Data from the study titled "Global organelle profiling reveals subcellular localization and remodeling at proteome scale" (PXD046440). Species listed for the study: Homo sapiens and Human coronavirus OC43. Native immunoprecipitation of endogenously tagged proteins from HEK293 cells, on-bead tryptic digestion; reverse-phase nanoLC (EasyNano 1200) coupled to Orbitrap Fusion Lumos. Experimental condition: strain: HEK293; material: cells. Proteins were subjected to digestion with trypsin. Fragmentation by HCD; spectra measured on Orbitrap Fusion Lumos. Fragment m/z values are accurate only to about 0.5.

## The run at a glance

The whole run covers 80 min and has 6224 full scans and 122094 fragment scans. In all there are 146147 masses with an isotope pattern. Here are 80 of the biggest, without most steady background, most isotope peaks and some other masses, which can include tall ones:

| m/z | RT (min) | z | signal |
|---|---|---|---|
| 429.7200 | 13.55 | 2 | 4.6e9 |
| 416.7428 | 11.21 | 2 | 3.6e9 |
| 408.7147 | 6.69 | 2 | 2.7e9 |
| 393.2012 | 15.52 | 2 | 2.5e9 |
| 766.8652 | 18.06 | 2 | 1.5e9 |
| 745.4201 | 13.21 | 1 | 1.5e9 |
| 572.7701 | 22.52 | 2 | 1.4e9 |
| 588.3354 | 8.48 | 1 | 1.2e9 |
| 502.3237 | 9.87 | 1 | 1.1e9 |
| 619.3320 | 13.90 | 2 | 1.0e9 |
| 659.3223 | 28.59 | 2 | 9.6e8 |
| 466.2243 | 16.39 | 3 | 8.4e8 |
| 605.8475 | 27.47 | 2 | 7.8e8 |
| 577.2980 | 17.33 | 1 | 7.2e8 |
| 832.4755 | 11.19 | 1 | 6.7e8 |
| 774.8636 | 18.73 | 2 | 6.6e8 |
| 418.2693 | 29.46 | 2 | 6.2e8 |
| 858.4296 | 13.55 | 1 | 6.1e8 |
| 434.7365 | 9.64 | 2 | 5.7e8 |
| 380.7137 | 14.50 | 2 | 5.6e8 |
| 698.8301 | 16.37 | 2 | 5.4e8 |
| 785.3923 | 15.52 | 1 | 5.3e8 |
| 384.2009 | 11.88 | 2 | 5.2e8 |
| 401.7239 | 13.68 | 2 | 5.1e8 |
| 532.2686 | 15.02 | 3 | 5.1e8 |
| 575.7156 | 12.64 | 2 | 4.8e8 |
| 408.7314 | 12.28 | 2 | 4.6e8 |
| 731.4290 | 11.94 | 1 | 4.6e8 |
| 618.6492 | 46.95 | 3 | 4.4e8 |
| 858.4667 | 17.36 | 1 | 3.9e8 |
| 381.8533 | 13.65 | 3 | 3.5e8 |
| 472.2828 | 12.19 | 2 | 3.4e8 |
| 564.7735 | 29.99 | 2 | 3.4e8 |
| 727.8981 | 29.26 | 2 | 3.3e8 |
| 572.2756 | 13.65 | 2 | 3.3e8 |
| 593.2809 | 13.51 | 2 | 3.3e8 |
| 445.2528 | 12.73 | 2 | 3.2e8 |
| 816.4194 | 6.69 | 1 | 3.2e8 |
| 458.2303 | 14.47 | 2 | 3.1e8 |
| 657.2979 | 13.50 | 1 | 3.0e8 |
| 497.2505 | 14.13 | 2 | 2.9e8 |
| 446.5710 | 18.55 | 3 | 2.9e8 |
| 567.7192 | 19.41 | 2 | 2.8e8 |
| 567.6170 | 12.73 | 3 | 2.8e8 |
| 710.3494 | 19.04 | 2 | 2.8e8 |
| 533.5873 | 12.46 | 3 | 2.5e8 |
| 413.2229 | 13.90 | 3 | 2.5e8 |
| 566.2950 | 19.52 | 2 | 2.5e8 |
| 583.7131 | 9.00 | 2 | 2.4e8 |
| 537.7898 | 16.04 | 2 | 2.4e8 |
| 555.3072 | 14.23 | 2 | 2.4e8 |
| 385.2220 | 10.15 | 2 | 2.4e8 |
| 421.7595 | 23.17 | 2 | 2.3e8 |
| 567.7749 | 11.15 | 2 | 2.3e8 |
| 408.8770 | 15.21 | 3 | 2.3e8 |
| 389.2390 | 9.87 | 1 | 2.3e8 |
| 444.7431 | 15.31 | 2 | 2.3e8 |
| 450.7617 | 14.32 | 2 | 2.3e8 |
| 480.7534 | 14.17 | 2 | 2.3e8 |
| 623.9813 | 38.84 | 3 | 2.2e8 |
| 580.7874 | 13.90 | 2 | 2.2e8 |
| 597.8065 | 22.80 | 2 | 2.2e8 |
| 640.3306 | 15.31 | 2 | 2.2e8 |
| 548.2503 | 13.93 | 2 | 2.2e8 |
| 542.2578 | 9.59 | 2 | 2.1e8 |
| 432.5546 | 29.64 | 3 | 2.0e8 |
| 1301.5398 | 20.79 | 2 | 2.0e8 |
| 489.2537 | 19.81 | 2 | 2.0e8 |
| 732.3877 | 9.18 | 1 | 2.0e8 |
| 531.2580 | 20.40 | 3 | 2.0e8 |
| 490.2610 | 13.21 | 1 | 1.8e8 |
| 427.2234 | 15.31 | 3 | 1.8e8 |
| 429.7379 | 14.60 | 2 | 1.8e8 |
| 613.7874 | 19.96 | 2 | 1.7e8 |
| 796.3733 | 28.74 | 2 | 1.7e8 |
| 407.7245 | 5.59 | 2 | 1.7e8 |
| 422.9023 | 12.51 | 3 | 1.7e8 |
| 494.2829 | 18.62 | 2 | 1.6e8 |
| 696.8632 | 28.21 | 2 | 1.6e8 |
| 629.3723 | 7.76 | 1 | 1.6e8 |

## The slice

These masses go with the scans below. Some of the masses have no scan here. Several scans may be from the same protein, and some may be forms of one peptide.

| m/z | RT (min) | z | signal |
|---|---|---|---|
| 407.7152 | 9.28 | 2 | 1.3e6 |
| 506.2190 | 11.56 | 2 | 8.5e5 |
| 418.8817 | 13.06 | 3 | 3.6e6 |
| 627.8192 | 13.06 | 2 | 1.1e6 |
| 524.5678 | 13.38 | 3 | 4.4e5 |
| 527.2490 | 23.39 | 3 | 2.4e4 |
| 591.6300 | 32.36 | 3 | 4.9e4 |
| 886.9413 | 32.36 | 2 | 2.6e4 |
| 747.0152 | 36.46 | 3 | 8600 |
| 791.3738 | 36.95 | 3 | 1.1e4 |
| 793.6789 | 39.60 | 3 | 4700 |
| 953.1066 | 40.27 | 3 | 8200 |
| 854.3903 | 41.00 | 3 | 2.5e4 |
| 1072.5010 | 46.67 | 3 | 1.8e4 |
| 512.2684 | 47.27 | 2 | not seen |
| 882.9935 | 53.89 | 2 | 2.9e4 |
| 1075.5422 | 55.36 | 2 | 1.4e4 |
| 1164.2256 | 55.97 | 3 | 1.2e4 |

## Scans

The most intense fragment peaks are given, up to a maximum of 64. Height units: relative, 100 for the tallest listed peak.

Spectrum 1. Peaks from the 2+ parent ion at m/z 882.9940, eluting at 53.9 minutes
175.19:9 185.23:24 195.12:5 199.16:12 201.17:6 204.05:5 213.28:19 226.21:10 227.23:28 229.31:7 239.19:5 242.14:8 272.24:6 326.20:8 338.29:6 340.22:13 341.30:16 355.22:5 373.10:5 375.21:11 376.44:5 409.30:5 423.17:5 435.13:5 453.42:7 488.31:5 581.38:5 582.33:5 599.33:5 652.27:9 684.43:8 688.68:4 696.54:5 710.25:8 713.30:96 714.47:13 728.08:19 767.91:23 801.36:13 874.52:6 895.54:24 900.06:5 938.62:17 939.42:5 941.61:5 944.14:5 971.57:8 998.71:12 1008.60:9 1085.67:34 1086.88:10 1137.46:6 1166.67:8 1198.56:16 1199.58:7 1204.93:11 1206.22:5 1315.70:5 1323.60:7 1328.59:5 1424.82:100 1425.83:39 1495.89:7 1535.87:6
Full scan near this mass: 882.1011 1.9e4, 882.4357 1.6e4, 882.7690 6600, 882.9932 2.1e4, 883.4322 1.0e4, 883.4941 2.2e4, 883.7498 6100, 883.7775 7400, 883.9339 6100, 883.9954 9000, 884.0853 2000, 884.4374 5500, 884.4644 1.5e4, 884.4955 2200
Annotated peaks: 175.19 (y1 +R); 375.21 (y3 +SL); 488.31 (y4 +L); 998.71 (y9); 1085.67 (y10 +S); 1198.56 (y11 +L); 1424.82 (y13 +PE); 213.28 (b2 +VL); 341.30 (b3 +Q); 599.33 (y5-NH3); 696.54 (y6-NH3); 1535.87 (y14-NH3); 195.12 (b2-H2O); 185.23 (a2); 713.30 (y6 or y13²⁺); 1199.58 (y11 isotope); 1425.83 (y13 isotope)
Proposed peptide: VLQPELSDGIPQLSLR
Estimated probability: 99%
Protein: Protein FAM13A (FAM13A, O94988)

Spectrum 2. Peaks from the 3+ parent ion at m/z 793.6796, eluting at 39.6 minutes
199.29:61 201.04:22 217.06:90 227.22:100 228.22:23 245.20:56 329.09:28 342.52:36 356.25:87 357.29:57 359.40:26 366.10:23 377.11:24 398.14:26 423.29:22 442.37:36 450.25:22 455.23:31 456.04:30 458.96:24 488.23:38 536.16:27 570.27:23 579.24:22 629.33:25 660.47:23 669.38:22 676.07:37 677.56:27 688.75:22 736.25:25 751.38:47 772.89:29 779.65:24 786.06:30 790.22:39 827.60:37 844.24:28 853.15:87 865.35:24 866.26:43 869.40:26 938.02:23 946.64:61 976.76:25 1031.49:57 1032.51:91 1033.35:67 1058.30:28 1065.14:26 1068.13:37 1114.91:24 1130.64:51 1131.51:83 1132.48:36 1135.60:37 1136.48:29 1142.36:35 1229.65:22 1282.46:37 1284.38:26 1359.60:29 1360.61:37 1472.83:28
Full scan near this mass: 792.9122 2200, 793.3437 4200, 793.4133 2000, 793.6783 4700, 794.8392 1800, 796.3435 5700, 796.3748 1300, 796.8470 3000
Annotated peaks: 450.25 (y4); 579.24 (y5 +E); 751.38 (y7 +GD); 865.35 (y8 +N); 1135.60 (y11 +AAQ); 1282.46 (y12 +F); 853.15 (y16²⁺); 245.20 (b2 +DE); 488.23 (b4 +DQ); 227.22 (b2-H2O); 217.06 (a2); 1136.48 (y11 isotope)
Proposed peptide: DEDQWTALHFAAQNGDESSTR as its M+1 isotope
Estimated probability: 45%
Close rivals: DEDQWTALHFAAQN(deam)GDESSTR - 35%
Protein: Receptor-interacting serine/threonine-protein kinase 4 (RIPK4, P57078)

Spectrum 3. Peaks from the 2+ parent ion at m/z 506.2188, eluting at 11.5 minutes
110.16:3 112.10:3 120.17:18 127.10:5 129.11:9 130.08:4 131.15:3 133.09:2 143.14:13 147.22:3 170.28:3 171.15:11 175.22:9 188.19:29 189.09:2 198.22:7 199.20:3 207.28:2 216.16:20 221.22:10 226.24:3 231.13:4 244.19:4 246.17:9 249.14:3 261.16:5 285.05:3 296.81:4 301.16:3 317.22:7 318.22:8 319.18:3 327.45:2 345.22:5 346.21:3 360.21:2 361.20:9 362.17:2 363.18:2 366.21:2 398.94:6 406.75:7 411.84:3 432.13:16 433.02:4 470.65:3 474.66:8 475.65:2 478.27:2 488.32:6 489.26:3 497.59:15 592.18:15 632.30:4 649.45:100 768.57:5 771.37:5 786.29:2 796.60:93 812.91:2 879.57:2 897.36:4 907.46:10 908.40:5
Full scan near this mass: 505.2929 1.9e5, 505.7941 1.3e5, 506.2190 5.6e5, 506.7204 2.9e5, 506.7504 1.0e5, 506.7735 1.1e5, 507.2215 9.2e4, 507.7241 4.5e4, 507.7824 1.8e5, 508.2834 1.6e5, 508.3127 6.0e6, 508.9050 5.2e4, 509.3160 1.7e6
Annotated peaks: 175.22 (y1 +R); 361.20 (y3 +GE); 432.13 (y4 +A); 592.18 (y5 +C(cam)); 649.45 (y6 +G); 796.60 (y7 +F); 897.36 (y8 +T); 216.16 (b2 +NT); 363.18 (b3 +F); 632.30 (y6-NH3); 198.22 (b2-H2O); 345.22 (b3-H2O); 188.19 (a2); 497.59 (parent-H2O²⁺); 120.17 (imm F); 362.17 (y3 isotope); 433.02 (y4 isotope)
Proposed peptide: NTFGC(cam)AGER
Estimated probability: 99%
Protein: Protein FAM13A (FAM13A, O94988)

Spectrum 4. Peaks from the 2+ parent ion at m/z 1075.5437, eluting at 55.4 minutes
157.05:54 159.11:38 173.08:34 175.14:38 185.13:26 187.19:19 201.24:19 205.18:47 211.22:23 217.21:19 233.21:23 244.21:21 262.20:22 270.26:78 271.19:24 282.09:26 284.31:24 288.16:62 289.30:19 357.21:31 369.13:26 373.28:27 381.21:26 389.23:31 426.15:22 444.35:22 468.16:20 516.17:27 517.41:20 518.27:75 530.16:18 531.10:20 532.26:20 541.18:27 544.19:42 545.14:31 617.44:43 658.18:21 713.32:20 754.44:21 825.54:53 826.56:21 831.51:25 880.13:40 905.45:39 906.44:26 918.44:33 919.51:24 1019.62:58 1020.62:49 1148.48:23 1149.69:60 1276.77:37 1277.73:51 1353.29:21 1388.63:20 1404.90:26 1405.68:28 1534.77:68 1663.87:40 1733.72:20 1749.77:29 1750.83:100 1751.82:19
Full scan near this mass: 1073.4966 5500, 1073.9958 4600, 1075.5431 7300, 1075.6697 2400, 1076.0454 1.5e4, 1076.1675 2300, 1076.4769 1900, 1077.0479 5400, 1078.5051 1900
Annotated peaks: 389.23 (y3 +TIR); 518.27 (y4 +E); 617.44 (y5 +V); 831.51 (y7 +TL); 918.44 (y8 +S); 1019.62 (y9 +T); 1276.77 (y11 +QE); 1404.90 (y12 +Q); 1749.77 (y15 +SEE); 373.28 (a4); 157.05 (b2-H2O or y1-H2O); 175.14 (y1 or b2); 270.26 (y2-H2O or b3-H2O); 288.16 (b3 or y2); 919.51 (y8 isotope)
Proposed peptide: SSLLSEEQQETSTLVETIR
Estimated probability: 98%
Protein: DENN domain-containing protein 4C (DENND4C, Q5VZ89)

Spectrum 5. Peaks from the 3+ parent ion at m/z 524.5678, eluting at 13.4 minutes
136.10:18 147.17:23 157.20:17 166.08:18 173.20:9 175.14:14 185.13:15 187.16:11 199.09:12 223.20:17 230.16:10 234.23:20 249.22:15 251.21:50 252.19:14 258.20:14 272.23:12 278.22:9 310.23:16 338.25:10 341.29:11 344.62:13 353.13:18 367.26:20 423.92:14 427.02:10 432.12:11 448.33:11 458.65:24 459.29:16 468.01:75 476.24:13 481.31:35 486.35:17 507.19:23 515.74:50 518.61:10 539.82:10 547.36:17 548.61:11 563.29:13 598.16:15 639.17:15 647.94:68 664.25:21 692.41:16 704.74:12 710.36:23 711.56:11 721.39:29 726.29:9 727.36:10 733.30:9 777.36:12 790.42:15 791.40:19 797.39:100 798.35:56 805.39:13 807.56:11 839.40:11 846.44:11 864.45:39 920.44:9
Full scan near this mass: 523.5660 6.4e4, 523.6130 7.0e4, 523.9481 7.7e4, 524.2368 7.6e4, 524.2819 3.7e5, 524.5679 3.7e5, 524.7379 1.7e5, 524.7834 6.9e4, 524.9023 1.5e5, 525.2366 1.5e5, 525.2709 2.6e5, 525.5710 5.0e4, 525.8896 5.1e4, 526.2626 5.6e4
Annotated peaks: 147.17 (y1 +K); 278.22 (y2 +M); 476.24 (y4 +PT); 563.29 (y5 +S); 692.41 (y6 +E); 839.40 (y7 +F); 173.20 (b2 +DG); 230.16 (b3 +G); 733.30 (b7); 647.94 (b12²⁺); 459.29 (y4-NH3); 367.26 (b4 or b7²⁺)
Proposed peptide: DGGHTQHFESPTMK
Estimated probability: 99%
Protein: Protein FAM13A (FAM13A, O94988)

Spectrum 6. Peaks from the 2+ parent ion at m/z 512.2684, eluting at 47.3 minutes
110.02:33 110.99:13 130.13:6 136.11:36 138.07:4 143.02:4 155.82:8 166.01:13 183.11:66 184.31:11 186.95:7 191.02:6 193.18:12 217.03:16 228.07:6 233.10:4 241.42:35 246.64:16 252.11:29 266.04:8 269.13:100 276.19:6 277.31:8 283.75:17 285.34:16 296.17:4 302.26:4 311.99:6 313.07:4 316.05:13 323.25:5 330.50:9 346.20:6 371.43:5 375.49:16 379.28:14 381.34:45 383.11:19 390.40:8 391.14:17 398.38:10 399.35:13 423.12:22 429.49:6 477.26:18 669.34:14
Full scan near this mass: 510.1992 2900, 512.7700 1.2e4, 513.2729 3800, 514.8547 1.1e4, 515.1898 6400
Annotated peaks: none made
Proposed peptide: no reliable match

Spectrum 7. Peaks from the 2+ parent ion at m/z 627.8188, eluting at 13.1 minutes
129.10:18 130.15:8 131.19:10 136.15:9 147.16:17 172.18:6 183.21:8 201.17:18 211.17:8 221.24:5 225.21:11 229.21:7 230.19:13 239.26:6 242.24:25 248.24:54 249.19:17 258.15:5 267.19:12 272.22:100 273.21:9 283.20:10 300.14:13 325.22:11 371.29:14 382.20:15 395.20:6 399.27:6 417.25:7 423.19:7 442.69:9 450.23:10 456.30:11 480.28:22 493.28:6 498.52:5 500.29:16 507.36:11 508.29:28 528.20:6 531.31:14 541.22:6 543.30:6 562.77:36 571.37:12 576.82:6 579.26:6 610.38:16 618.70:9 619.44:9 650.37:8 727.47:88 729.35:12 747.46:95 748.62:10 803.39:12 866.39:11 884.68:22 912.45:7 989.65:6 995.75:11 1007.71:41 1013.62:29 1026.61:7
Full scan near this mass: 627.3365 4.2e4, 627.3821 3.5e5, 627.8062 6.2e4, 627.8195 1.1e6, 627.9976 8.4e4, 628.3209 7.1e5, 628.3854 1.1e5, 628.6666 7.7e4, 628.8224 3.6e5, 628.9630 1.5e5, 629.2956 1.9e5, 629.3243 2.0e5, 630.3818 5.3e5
Annotated peaks: 147.16 (y1 +K); 248.24 (y2 +T); 450.23 (y4 +SD); 650.37 (y6 +SL); 747.46 (y7 +P); 884.68 (y8 +H); 1013.62 (y9 +E); 507.36 (y9²⁺); 571.37 (y10²⁺ +Q); 242.24 (b2 +IQ); 371.29 (b3 +E); 508.29 (b4 +H); 1007.71 (b9); 129.10 (y1-H2O); 230.19 (y2-H2O); 498.52 (y9-H2O²⁺); 225.21 (b2-NH3); 989.65 (b9-H2O); 480.28 (a4); 748.62 (y7 isotope)
Proposed peptide: IQEHPSLSDTK
Estimated probability: 99%
Protein: Protein FAM13A (FAM13A, O94988)

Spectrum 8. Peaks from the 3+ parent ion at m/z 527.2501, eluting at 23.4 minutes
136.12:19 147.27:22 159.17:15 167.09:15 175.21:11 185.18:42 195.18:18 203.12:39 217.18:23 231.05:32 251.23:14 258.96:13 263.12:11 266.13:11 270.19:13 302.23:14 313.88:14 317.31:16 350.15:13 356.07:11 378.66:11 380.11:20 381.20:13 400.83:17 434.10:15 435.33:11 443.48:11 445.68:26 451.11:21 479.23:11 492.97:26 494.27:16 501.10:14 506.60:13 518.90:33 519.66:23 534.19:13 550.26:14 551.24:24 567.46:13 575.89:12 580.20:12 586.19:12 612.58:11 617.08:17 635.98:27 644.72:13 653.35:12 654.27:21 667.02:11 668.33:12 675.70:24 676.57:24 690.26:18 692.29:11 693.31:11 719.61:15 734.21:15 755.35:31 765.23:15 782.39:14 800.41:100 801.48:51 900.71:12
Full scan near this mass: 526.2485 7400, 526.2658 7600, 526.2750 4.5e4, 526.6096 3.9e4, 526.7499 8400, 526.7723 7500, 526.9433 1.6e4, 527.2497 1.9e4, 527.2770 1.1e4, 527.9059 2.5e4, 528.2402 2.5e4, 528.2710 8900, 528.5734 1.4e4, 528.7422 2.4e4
Annotated peaks: 175.21 (y1 +R); 317.31 (y3 +AA); 800.41 (y7); 400.83 (y7²⁺); 518.90 (y9²⁺ +HV); 675.70 (y12²⁺ +AEI); 231.05 (b2 +DD); 302.23 (b3 +A); 203.12 (a2); 801.48 (y7 isotope)
Proposed peptide: DDAEIHVPEEQAAR
Estimated probability: 45%
Protein: DENN domain-containing protein 4C (DENND4C, Q5VZ89), if the peptide is right

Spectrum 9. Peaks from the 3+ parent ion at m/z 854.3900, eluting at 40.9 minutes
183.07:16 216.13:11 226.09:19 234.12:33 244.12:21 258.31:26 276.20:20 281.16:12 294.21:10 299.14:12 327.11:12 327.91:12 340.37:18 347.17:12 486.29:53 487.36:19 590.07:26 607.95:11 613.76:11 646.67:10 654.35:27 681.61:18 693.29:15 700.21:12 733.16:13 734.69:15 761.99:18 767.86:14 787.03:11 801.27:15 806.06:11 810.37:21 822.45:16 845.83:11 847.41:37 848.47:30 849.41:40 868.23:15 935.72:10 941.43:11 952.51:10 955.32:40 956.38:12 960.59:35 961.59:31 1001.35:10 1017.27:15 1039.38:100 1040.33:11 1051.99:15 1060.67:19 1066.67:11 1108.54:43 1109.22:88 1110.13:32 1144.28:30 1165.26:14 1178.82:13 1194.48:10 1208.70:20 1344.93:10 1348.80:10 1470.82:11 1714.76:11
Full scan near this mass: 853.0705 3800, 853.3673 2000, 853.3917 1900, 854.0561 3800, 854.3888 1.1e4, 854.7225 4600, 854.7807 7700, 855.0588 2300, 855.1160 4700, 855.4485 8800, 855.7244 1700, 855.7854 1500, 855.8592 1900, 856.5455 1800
Annotated peaks: 276.20 (y2 +EK); 847.41 (y7); 960.59 (y8 +L); 1348.80 (y11 +DC(cam)I); 1017.27 (y17²⁺); 1060.67 (y18²⁺ +S); 1109.22 (y19²⁺ +P); 244.12 (b2 +EN); 801.27 (b14²⁺); 1714.76 (b15 +L); 486.29 (y4-H2O); 226.09 (b2-H2O); 327.11 (b3-H2O); 216.13 (a2); 487.36 (y4-H2O isotope)
Proposed peptide: ENTPSGFN(deam)HLDDC(cam)ILNTQEVEK
Estimated probability: 65%
Close rivals: ENTPSGFNHLDDC(cam)ILNTQEVEK as its M+1 isotope - 15%
A deamidated peptide is hard to tell from a heavier isotope of the unmodified one.
Protein: Protein FAM13A (FAM13A, O94988), if the peptide is right

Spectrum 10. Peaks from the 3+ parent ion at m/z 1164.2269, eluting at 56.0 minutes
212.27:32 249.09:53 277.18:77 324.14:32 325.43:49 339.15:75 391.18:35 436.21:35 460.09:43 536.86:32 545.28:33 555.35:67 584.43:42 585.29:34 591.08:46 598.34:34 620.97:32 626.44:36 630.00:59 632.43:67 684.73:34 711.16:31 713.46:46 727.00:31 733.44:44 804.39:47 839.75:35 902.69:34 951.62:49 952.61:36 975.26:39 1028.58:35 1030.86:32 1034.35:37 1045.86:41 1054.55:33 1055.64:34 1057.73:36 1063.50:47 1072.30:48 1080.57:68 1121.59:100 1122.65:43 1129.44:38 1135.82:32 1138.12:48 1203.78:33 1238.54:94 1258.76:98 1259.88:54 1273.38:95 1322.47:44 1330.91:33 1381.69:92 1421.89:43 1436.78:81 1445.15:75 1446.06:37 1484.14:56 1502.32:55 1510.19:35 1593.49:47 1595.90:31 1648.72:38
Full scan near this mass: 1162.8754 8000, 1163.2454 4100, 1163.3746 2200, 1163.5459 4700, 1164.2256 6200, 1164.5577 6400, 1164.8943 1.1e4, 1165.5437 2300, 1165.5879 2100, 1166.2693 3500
Annotated peaks: 632.43 (y6); 733.44 (y7 +T); 804.39 (y8 +A); 951.62 (y9 +F); 1121.59 (y11 +GL); 1258.76 (y12 +H); 1080.57 (y20²⁺); 1138.12 (y21²⁺ +N(deam)); 1238.54 (y23²⁺ +AE); 1381.69 (y26²⁺ +TDA); 1502.32 (y28²⁺ +LQ); 1034.35 (y29³⁺ +P); 277.18 (b2 +YL); 391.18 (b3 +N); 952.61 (y9 isotope); 1122.65 (y11 isotope); 1259.88 (y12 isotope)
Proposed peptide: YLNPLQTDAAEN(deam)NVC(cam)DINSVHGLFATGTIEGR
Estimated probability: 75%
Close rivals: YLNPLQTDAAENNVC(cam)DIN(deam)SVHGLFATGTIEGR - 10%; YLNPLQTDAAENN(deam)VC(cam)DINSVHGLFATGTIEGR - 5%
The peaks do not settle the modification site.
Protein: Nucleolar protein 10 (NOL10, Q9BSC4)

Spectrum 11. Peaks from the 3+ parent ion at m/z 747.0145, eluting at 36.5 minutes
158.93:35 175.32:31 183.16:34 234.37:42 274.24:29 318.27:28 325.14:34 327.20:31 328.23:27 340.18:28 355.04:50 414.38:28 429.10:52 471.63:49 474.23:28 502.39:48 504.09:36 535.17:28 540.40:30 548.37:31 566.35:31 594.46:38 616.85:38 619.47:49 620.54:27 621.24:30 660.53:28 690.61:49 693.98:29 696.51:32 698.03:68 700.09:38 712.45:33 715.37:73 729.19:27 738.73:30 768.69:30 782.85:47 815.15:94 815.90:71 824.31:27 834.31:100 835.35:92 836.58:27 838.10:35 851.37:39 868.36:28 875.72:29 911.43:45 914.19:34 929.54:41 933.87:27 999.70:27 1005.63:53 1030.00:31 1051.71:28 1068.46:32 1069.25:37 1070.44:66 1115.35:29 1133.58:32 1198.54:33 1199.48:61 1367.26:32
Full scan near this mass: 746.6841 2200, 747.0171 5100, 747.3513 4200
Annotated peaks: 274.24 (y2 +VR); 504.09 (y4 +TE); 834.31 (y7 +SQD); 1068.46 (y9 +SM(ox)); 535.17 (y9²⁺); 355.04 (b4); 868.36 (b17²⁺); 729.19 (y6-H2O); 693.98 (b14-H2O²⁺); 933.87 (y17-NH3²⁺ or y17-H2O²⁺)
Proposed peptide: GSPLNAAPYGIESM(ox)SQDTEVR as its M+1 isotope
Estimated probability: 65%
Close rivals: GSPLNAAPYGIESM(ox)SQ(deam)DTEVR - 20%
A deamidated peptide is hard to tell from a heavier isotope of the unmodified one.
Protein: Tyrosine-protein phosphatase non-receptor type 1 (PTPN1, P18031)

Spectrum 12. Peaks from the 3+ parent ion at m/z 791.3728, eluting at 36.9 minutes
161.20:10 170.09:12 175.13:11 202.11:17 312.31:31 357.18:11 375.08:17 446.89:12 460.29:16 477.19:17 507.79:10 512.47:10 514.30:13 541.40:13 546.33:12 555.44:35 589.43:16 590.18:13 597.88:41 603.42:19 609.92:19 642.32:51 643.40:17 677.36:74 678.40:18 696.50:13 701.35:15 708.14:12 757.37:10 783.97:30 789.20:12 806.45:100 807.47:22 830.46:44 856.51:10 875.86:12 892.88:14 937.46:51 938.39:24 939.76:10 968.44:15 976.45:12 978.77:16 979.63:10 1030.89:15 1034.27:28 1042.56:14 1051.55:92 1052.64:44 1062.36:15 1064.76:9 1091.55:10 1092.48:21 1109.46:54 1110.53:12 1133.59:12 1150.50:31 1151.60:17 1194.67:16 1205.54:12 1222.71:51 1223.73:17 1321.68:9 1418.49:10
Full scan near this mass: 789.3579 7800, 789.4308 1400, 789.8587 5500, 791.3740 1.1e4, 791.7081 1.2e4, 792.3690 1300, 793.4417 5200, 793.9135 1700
Annotated peaks: 175.13 (y1 +R); 477.19 (y4 +NST); 677.36 (y6 +SL); 806.45 (y7 +E); 1051.55 (y9 +NM); 1150.50 (y10 +V); 1109.46 (b10); 555.44 (b10²⁺); 1222.71 (b11 +L); 1321.68 (b12 +V); 783.97 (b14²⁺ +NM); 1133.59 (y10-NH3); 830.46 (y15-H2O²⁺); 1092.48 (b10-NH3); 546.33 (b10-H2O²⁺); 1205.54 (b11-NH3); 937.46 (y8 or b8); 678.40 (y6 isotope); 807.47 (y7 isotope); 1052.64 (y9 isotope); 1110.53 (b10 isotope); 1151.60 (y10 isotope); 1223.73 (b11 isotope)
Proposed peptide: LSELHDNQDGLVNMESLNSTR
Estimated probability: 99%
Protein: Protein FAM13A (FAM13A, O94988)

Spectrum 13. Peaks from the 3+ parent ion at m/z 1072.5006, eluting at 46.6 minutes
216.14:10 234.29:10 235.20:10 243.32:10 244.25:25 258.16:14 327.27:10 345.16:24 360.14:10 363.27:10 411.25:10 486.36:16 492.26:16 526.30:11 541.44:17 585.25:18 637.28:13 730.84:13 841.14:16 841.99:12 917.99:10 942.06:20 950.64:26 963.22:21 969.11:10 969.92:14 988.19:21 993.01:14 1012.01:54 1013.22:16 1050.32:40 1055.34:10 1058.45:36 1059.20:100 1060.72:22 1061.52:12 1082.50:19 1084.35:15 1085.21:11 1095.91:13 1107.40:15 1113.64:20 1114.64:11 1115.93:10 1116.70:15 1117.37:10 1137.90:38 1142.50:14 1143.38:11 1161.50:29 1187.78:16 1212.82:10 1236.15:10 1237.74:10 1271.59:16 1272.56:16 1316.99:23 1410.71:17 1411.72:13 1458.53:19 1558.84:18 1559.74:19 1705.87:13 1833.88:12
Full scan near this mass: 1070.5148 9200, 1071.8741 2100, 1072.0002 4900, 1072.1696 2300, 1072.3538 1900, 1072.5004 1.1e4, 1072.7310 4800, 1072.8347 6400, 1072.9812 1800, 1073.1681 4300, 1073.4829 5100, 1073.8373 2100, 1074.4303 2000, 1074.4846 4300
Annotated peaks: 244.25 (y2 +PK); 486.36 (y4 +NK); 1558.84 (y13); 1705.87 (y14 +F); 1833.88 (y15 +Q); 1058.45 (y18²⁺ +PGQ); 363.27 (b3 +FSQ); 492.26 (b4 +E); 1137.90 (b19²⁺); 345.16 (b3-H2O); 637.28 (b5-H2O); 1082.50 (b9-NH3); 1271.59 (y11 or y22-H2O²⁺); 1559.74 (y13 isotope)
Proposed peptide: FSQEYESIDPGQQFTWENSNLEVNKPK as its M+1 isotope
Estimated probability: 70%
Close rivals: FSQEYESIDPGQQ(deam)FTWENSNLEVNKPK - 10%
Protein: Receptor-type tyrosine-protein phosphatase F (PTPRF, P10586), if the peptide is right

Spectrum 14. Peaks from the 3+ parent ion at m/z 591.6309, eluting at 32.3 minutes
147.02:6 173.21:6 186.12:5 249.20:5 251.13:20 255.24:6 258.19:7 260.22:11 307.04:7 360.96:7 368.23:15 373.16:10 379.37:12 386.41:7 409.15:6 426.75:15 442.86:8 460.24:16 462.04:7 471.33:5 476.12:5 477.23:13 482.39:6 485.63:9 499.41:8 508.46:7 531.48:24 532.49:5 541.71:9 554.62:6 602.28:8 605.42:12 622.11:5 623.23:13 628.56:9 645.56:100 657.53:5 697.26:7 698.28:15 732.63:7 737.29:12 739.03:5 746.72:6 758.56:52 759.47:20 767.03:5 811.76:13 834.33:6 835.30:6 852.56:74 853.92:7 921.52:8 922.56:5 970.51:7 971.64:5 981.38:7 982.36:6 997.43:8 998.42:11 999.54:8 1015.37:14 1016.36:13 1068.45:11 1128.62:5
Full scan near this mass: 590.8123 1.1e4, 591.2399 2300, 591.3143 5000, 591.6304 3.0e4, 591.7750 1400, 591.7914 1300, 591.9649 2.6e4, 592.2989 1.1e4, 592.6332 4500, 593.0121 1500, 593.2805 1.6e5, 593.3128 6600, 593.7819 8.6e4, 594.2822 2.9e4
Annotated peaks: 147.02 (y1 +K); 260.22 (y2 +I); 373.16 (y3 +L); 460.24 (y4 +S); 531.48 (y5 +A); 645.56 (y6 +N); 758.56 (y7 +I); 921.52 (y8 +Y); 698.28 (y12²⁺); 251.13 (b2 +LH); 379.37 (b3 +Q); 623.23 (b5 +ED); 737.29 (b6 +N); 852.56 (b7 +D); 426.75 (b7²⁺); 1015.37 (b8 +Y); 1128.62 (b9 +I); 657.53 (b11²⁺ +NA); 834.33 (b7-H2O); 997.43 (b8-H2O); 998.42 (b8-NH3); 532.49 (y5 isotope); 759.47 (y7 isotope); 922.56 (y8 isotope); 999.54 (b8-NH3 isotope)
Proposed peptide: LHQEDNDYINASLIK
Estimated probability: 99%
Protein: Tyrosine-protein phosphatase non-receptor type 1 (PTPN1, P18031)

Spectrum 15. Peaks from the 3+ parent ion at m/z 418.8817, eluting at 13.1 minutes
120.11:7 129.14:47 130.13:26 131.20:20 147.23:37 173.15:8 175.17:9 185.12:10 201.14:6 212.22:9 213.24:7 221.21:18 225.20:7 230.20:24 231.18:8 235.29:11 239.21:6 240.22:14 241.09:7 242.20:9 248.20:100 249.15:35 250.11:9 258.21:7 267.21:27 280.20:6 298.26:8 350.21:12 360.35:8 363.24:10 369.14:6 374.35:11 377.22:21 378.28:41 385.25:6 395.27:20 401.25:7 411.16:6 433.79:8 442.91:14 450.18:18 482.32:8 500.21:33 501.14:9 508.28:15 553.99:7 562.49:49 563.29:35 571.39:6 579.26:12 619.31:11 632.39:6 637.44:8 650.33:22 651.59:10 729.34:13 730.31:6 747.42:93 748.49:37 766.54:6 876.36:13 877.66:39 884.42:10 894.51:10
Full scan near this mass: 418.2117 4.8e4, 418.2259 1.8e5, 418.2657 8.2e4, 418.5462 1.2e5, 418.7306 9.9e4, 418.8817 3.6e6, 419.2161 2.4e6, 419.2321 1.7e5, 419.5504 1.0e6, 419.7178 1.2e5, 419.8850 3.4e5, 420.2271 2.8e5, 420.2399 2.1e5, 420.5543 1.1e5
The same neutral mass as scan 7, at another charge and at about the same time. Shared peaks include that scan's b4, y1, y2, y4, y6, y7, y8 and y10²⁺.
Annotated peaks: 147.23 (y1 +K); 248.20 (y2 +T); 363.24 (y3 +D); 450.18 (y4 +S); 650.33 (y6 +SL); 747.42 (y7 +P); 374.35 (y7²⁺); 884.42 (y8 +H); 442.91 (y8²⁺); 571.39 (y10²⁺ +QE); 242.20 (b2 +IQ); 508.28 (b4 +EH); 129.14 (y1-H2O); 230.20 (y2-H2O); 632.39 (y6-H2O); 433.79 (y8-H2O²⁺); 562.49 (y10-H2O²⁺); 225.20 (b2-NH3); 748.49 (y7 isotope)
Proposed peptide: IQEHPSLSDTK
Estimated probability: 99%
Protein: Protein FAM13A (FAM13A, O94988)

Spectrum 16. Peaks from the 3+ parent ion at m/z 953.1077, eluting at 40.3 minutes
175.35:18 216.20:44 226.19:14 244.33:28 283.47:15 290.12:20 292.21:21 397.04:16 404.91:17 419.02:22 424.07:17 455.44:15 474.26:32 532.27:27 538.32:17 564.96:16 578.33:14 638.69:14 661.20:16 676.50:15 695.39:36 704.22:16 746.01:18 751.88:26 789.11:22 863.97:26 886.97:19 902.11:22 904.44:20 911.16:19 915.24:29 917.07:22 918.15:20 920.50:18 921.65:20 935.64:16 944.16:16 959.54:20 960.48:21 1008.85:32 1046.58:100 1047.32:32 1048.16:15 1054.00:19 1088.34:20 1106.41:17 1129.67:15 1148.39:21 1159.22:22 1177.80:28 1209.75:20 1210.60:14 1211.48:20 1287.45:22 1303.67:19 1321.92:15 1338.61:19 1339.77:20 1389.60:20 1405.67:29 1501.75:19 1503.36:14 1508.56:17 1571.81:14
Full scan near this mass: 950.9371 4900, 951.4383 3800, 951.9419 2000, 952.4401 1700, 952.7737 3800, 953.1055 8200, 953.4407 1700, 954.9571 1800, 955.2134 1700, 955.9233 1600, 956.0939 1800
Annotated peaks: 175.35 (y1 +R); 290.12 (y2 +D); 419.02 (y3 +E); 532.27 (y4 +L); 661.20 (y5 +E); 959.54 (y8 +GIQ); 1046.58 (y9 +S); 1209.75 (y10 +Y); 1338.61 (y11 +E); 1508.56 (y13 +GL); 911.16 (y16²⁺ +PQS); 216.20 (b2 +SQ); 1405.67 (b13); 746.01 (y13-H2O²⁺); 1210.60 (y10 isotope)
Proposed peptide: SQSEYKPDTPQSGLEYSGIQELEDR as its M+1 isotope
Estimated probability: 85%
Protein: Serine/threonine-protein kinase N2 (PKN2, Q16513)

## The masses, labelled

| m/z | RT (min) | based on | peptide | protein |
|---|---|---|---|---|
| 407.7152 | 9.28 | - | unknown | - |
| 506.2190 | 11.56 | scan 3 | NTFGC(cam)AGER | FAM13A |
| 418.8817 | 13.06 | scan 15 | IQEHPSLSDTK | FAM13A |
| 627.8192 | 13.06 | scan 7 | IQEHPSLSDTK | FAM13A |
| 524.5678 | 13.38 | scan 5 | DGGHTQHFESPTMK | FAM13A |
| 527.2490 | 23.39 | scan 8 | DDAEIHVPEEQAAR (only a guess) | DENND4C, if the peptide is right |
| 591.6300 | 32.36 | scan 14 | LHQEDNDYINASLIK | PTPN1 |
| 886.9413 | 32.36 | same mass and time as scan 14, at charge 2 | LHQEDNDYINASLIK | PTPN1 |
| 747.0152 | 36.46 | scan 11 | GSPLNAAPYGIESM(ox)SQDTEVR as its M+1 isotope (uncertain) | PTPN1 |
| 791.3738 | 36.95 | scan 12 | LSELHDNQDGLVNMESLNSTR | FAM13A |
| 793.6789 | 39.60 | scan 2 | DEDQWTALHFAAQNGDESSTR as its M+1 isotope (modification uncertain) | RIPK4 |
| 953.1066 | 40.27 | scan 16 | SQSEYKPDTPQSGLEYSGIQELEDR as its M+1 isotope | PKN2 |
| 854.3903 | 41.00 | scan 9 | ENTPSGFN(deam)HLDDC(cam)ILNTQEVEK (uncertain) | FAM13A, if the peptide is right |
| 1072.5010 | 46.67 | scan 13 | FSQEYESIDPGQQFTWENSNLEVNKPK as its M+1 isotope (uncertain) | PTPRF, if the peptide is right |
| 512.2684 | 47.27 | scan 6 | unknown | - |
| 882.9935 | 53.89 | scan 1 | VLQPELSDGIPQLSLR | FAM13A |
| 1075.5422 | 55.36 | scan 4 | SSLLSEEQQETSTLVETIR | DENND4C |
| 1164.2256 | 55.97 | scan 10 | YLNPLQTDAAEN(deam)NVC(cam)DINSVHGLFATGTIEGR (site uncertain) | NOL10 |

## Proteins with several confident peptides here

- Scans 1, 3, 5, 7, 12 and 15: 5 peptides of Protein FAM13A (FAM13A, O94988). These scans cover residues 296-311, 455-463, 475-495 and 518-542 of its 1023 residues. Scan 9 may belong here too.
- Scans 11 and 14: 2 peptides of Tyrosine-protein phosphatase non-receptor type 1 (PTPN1, P18031). These scans cover residues 59-73 and 351-371 of its 435 residues.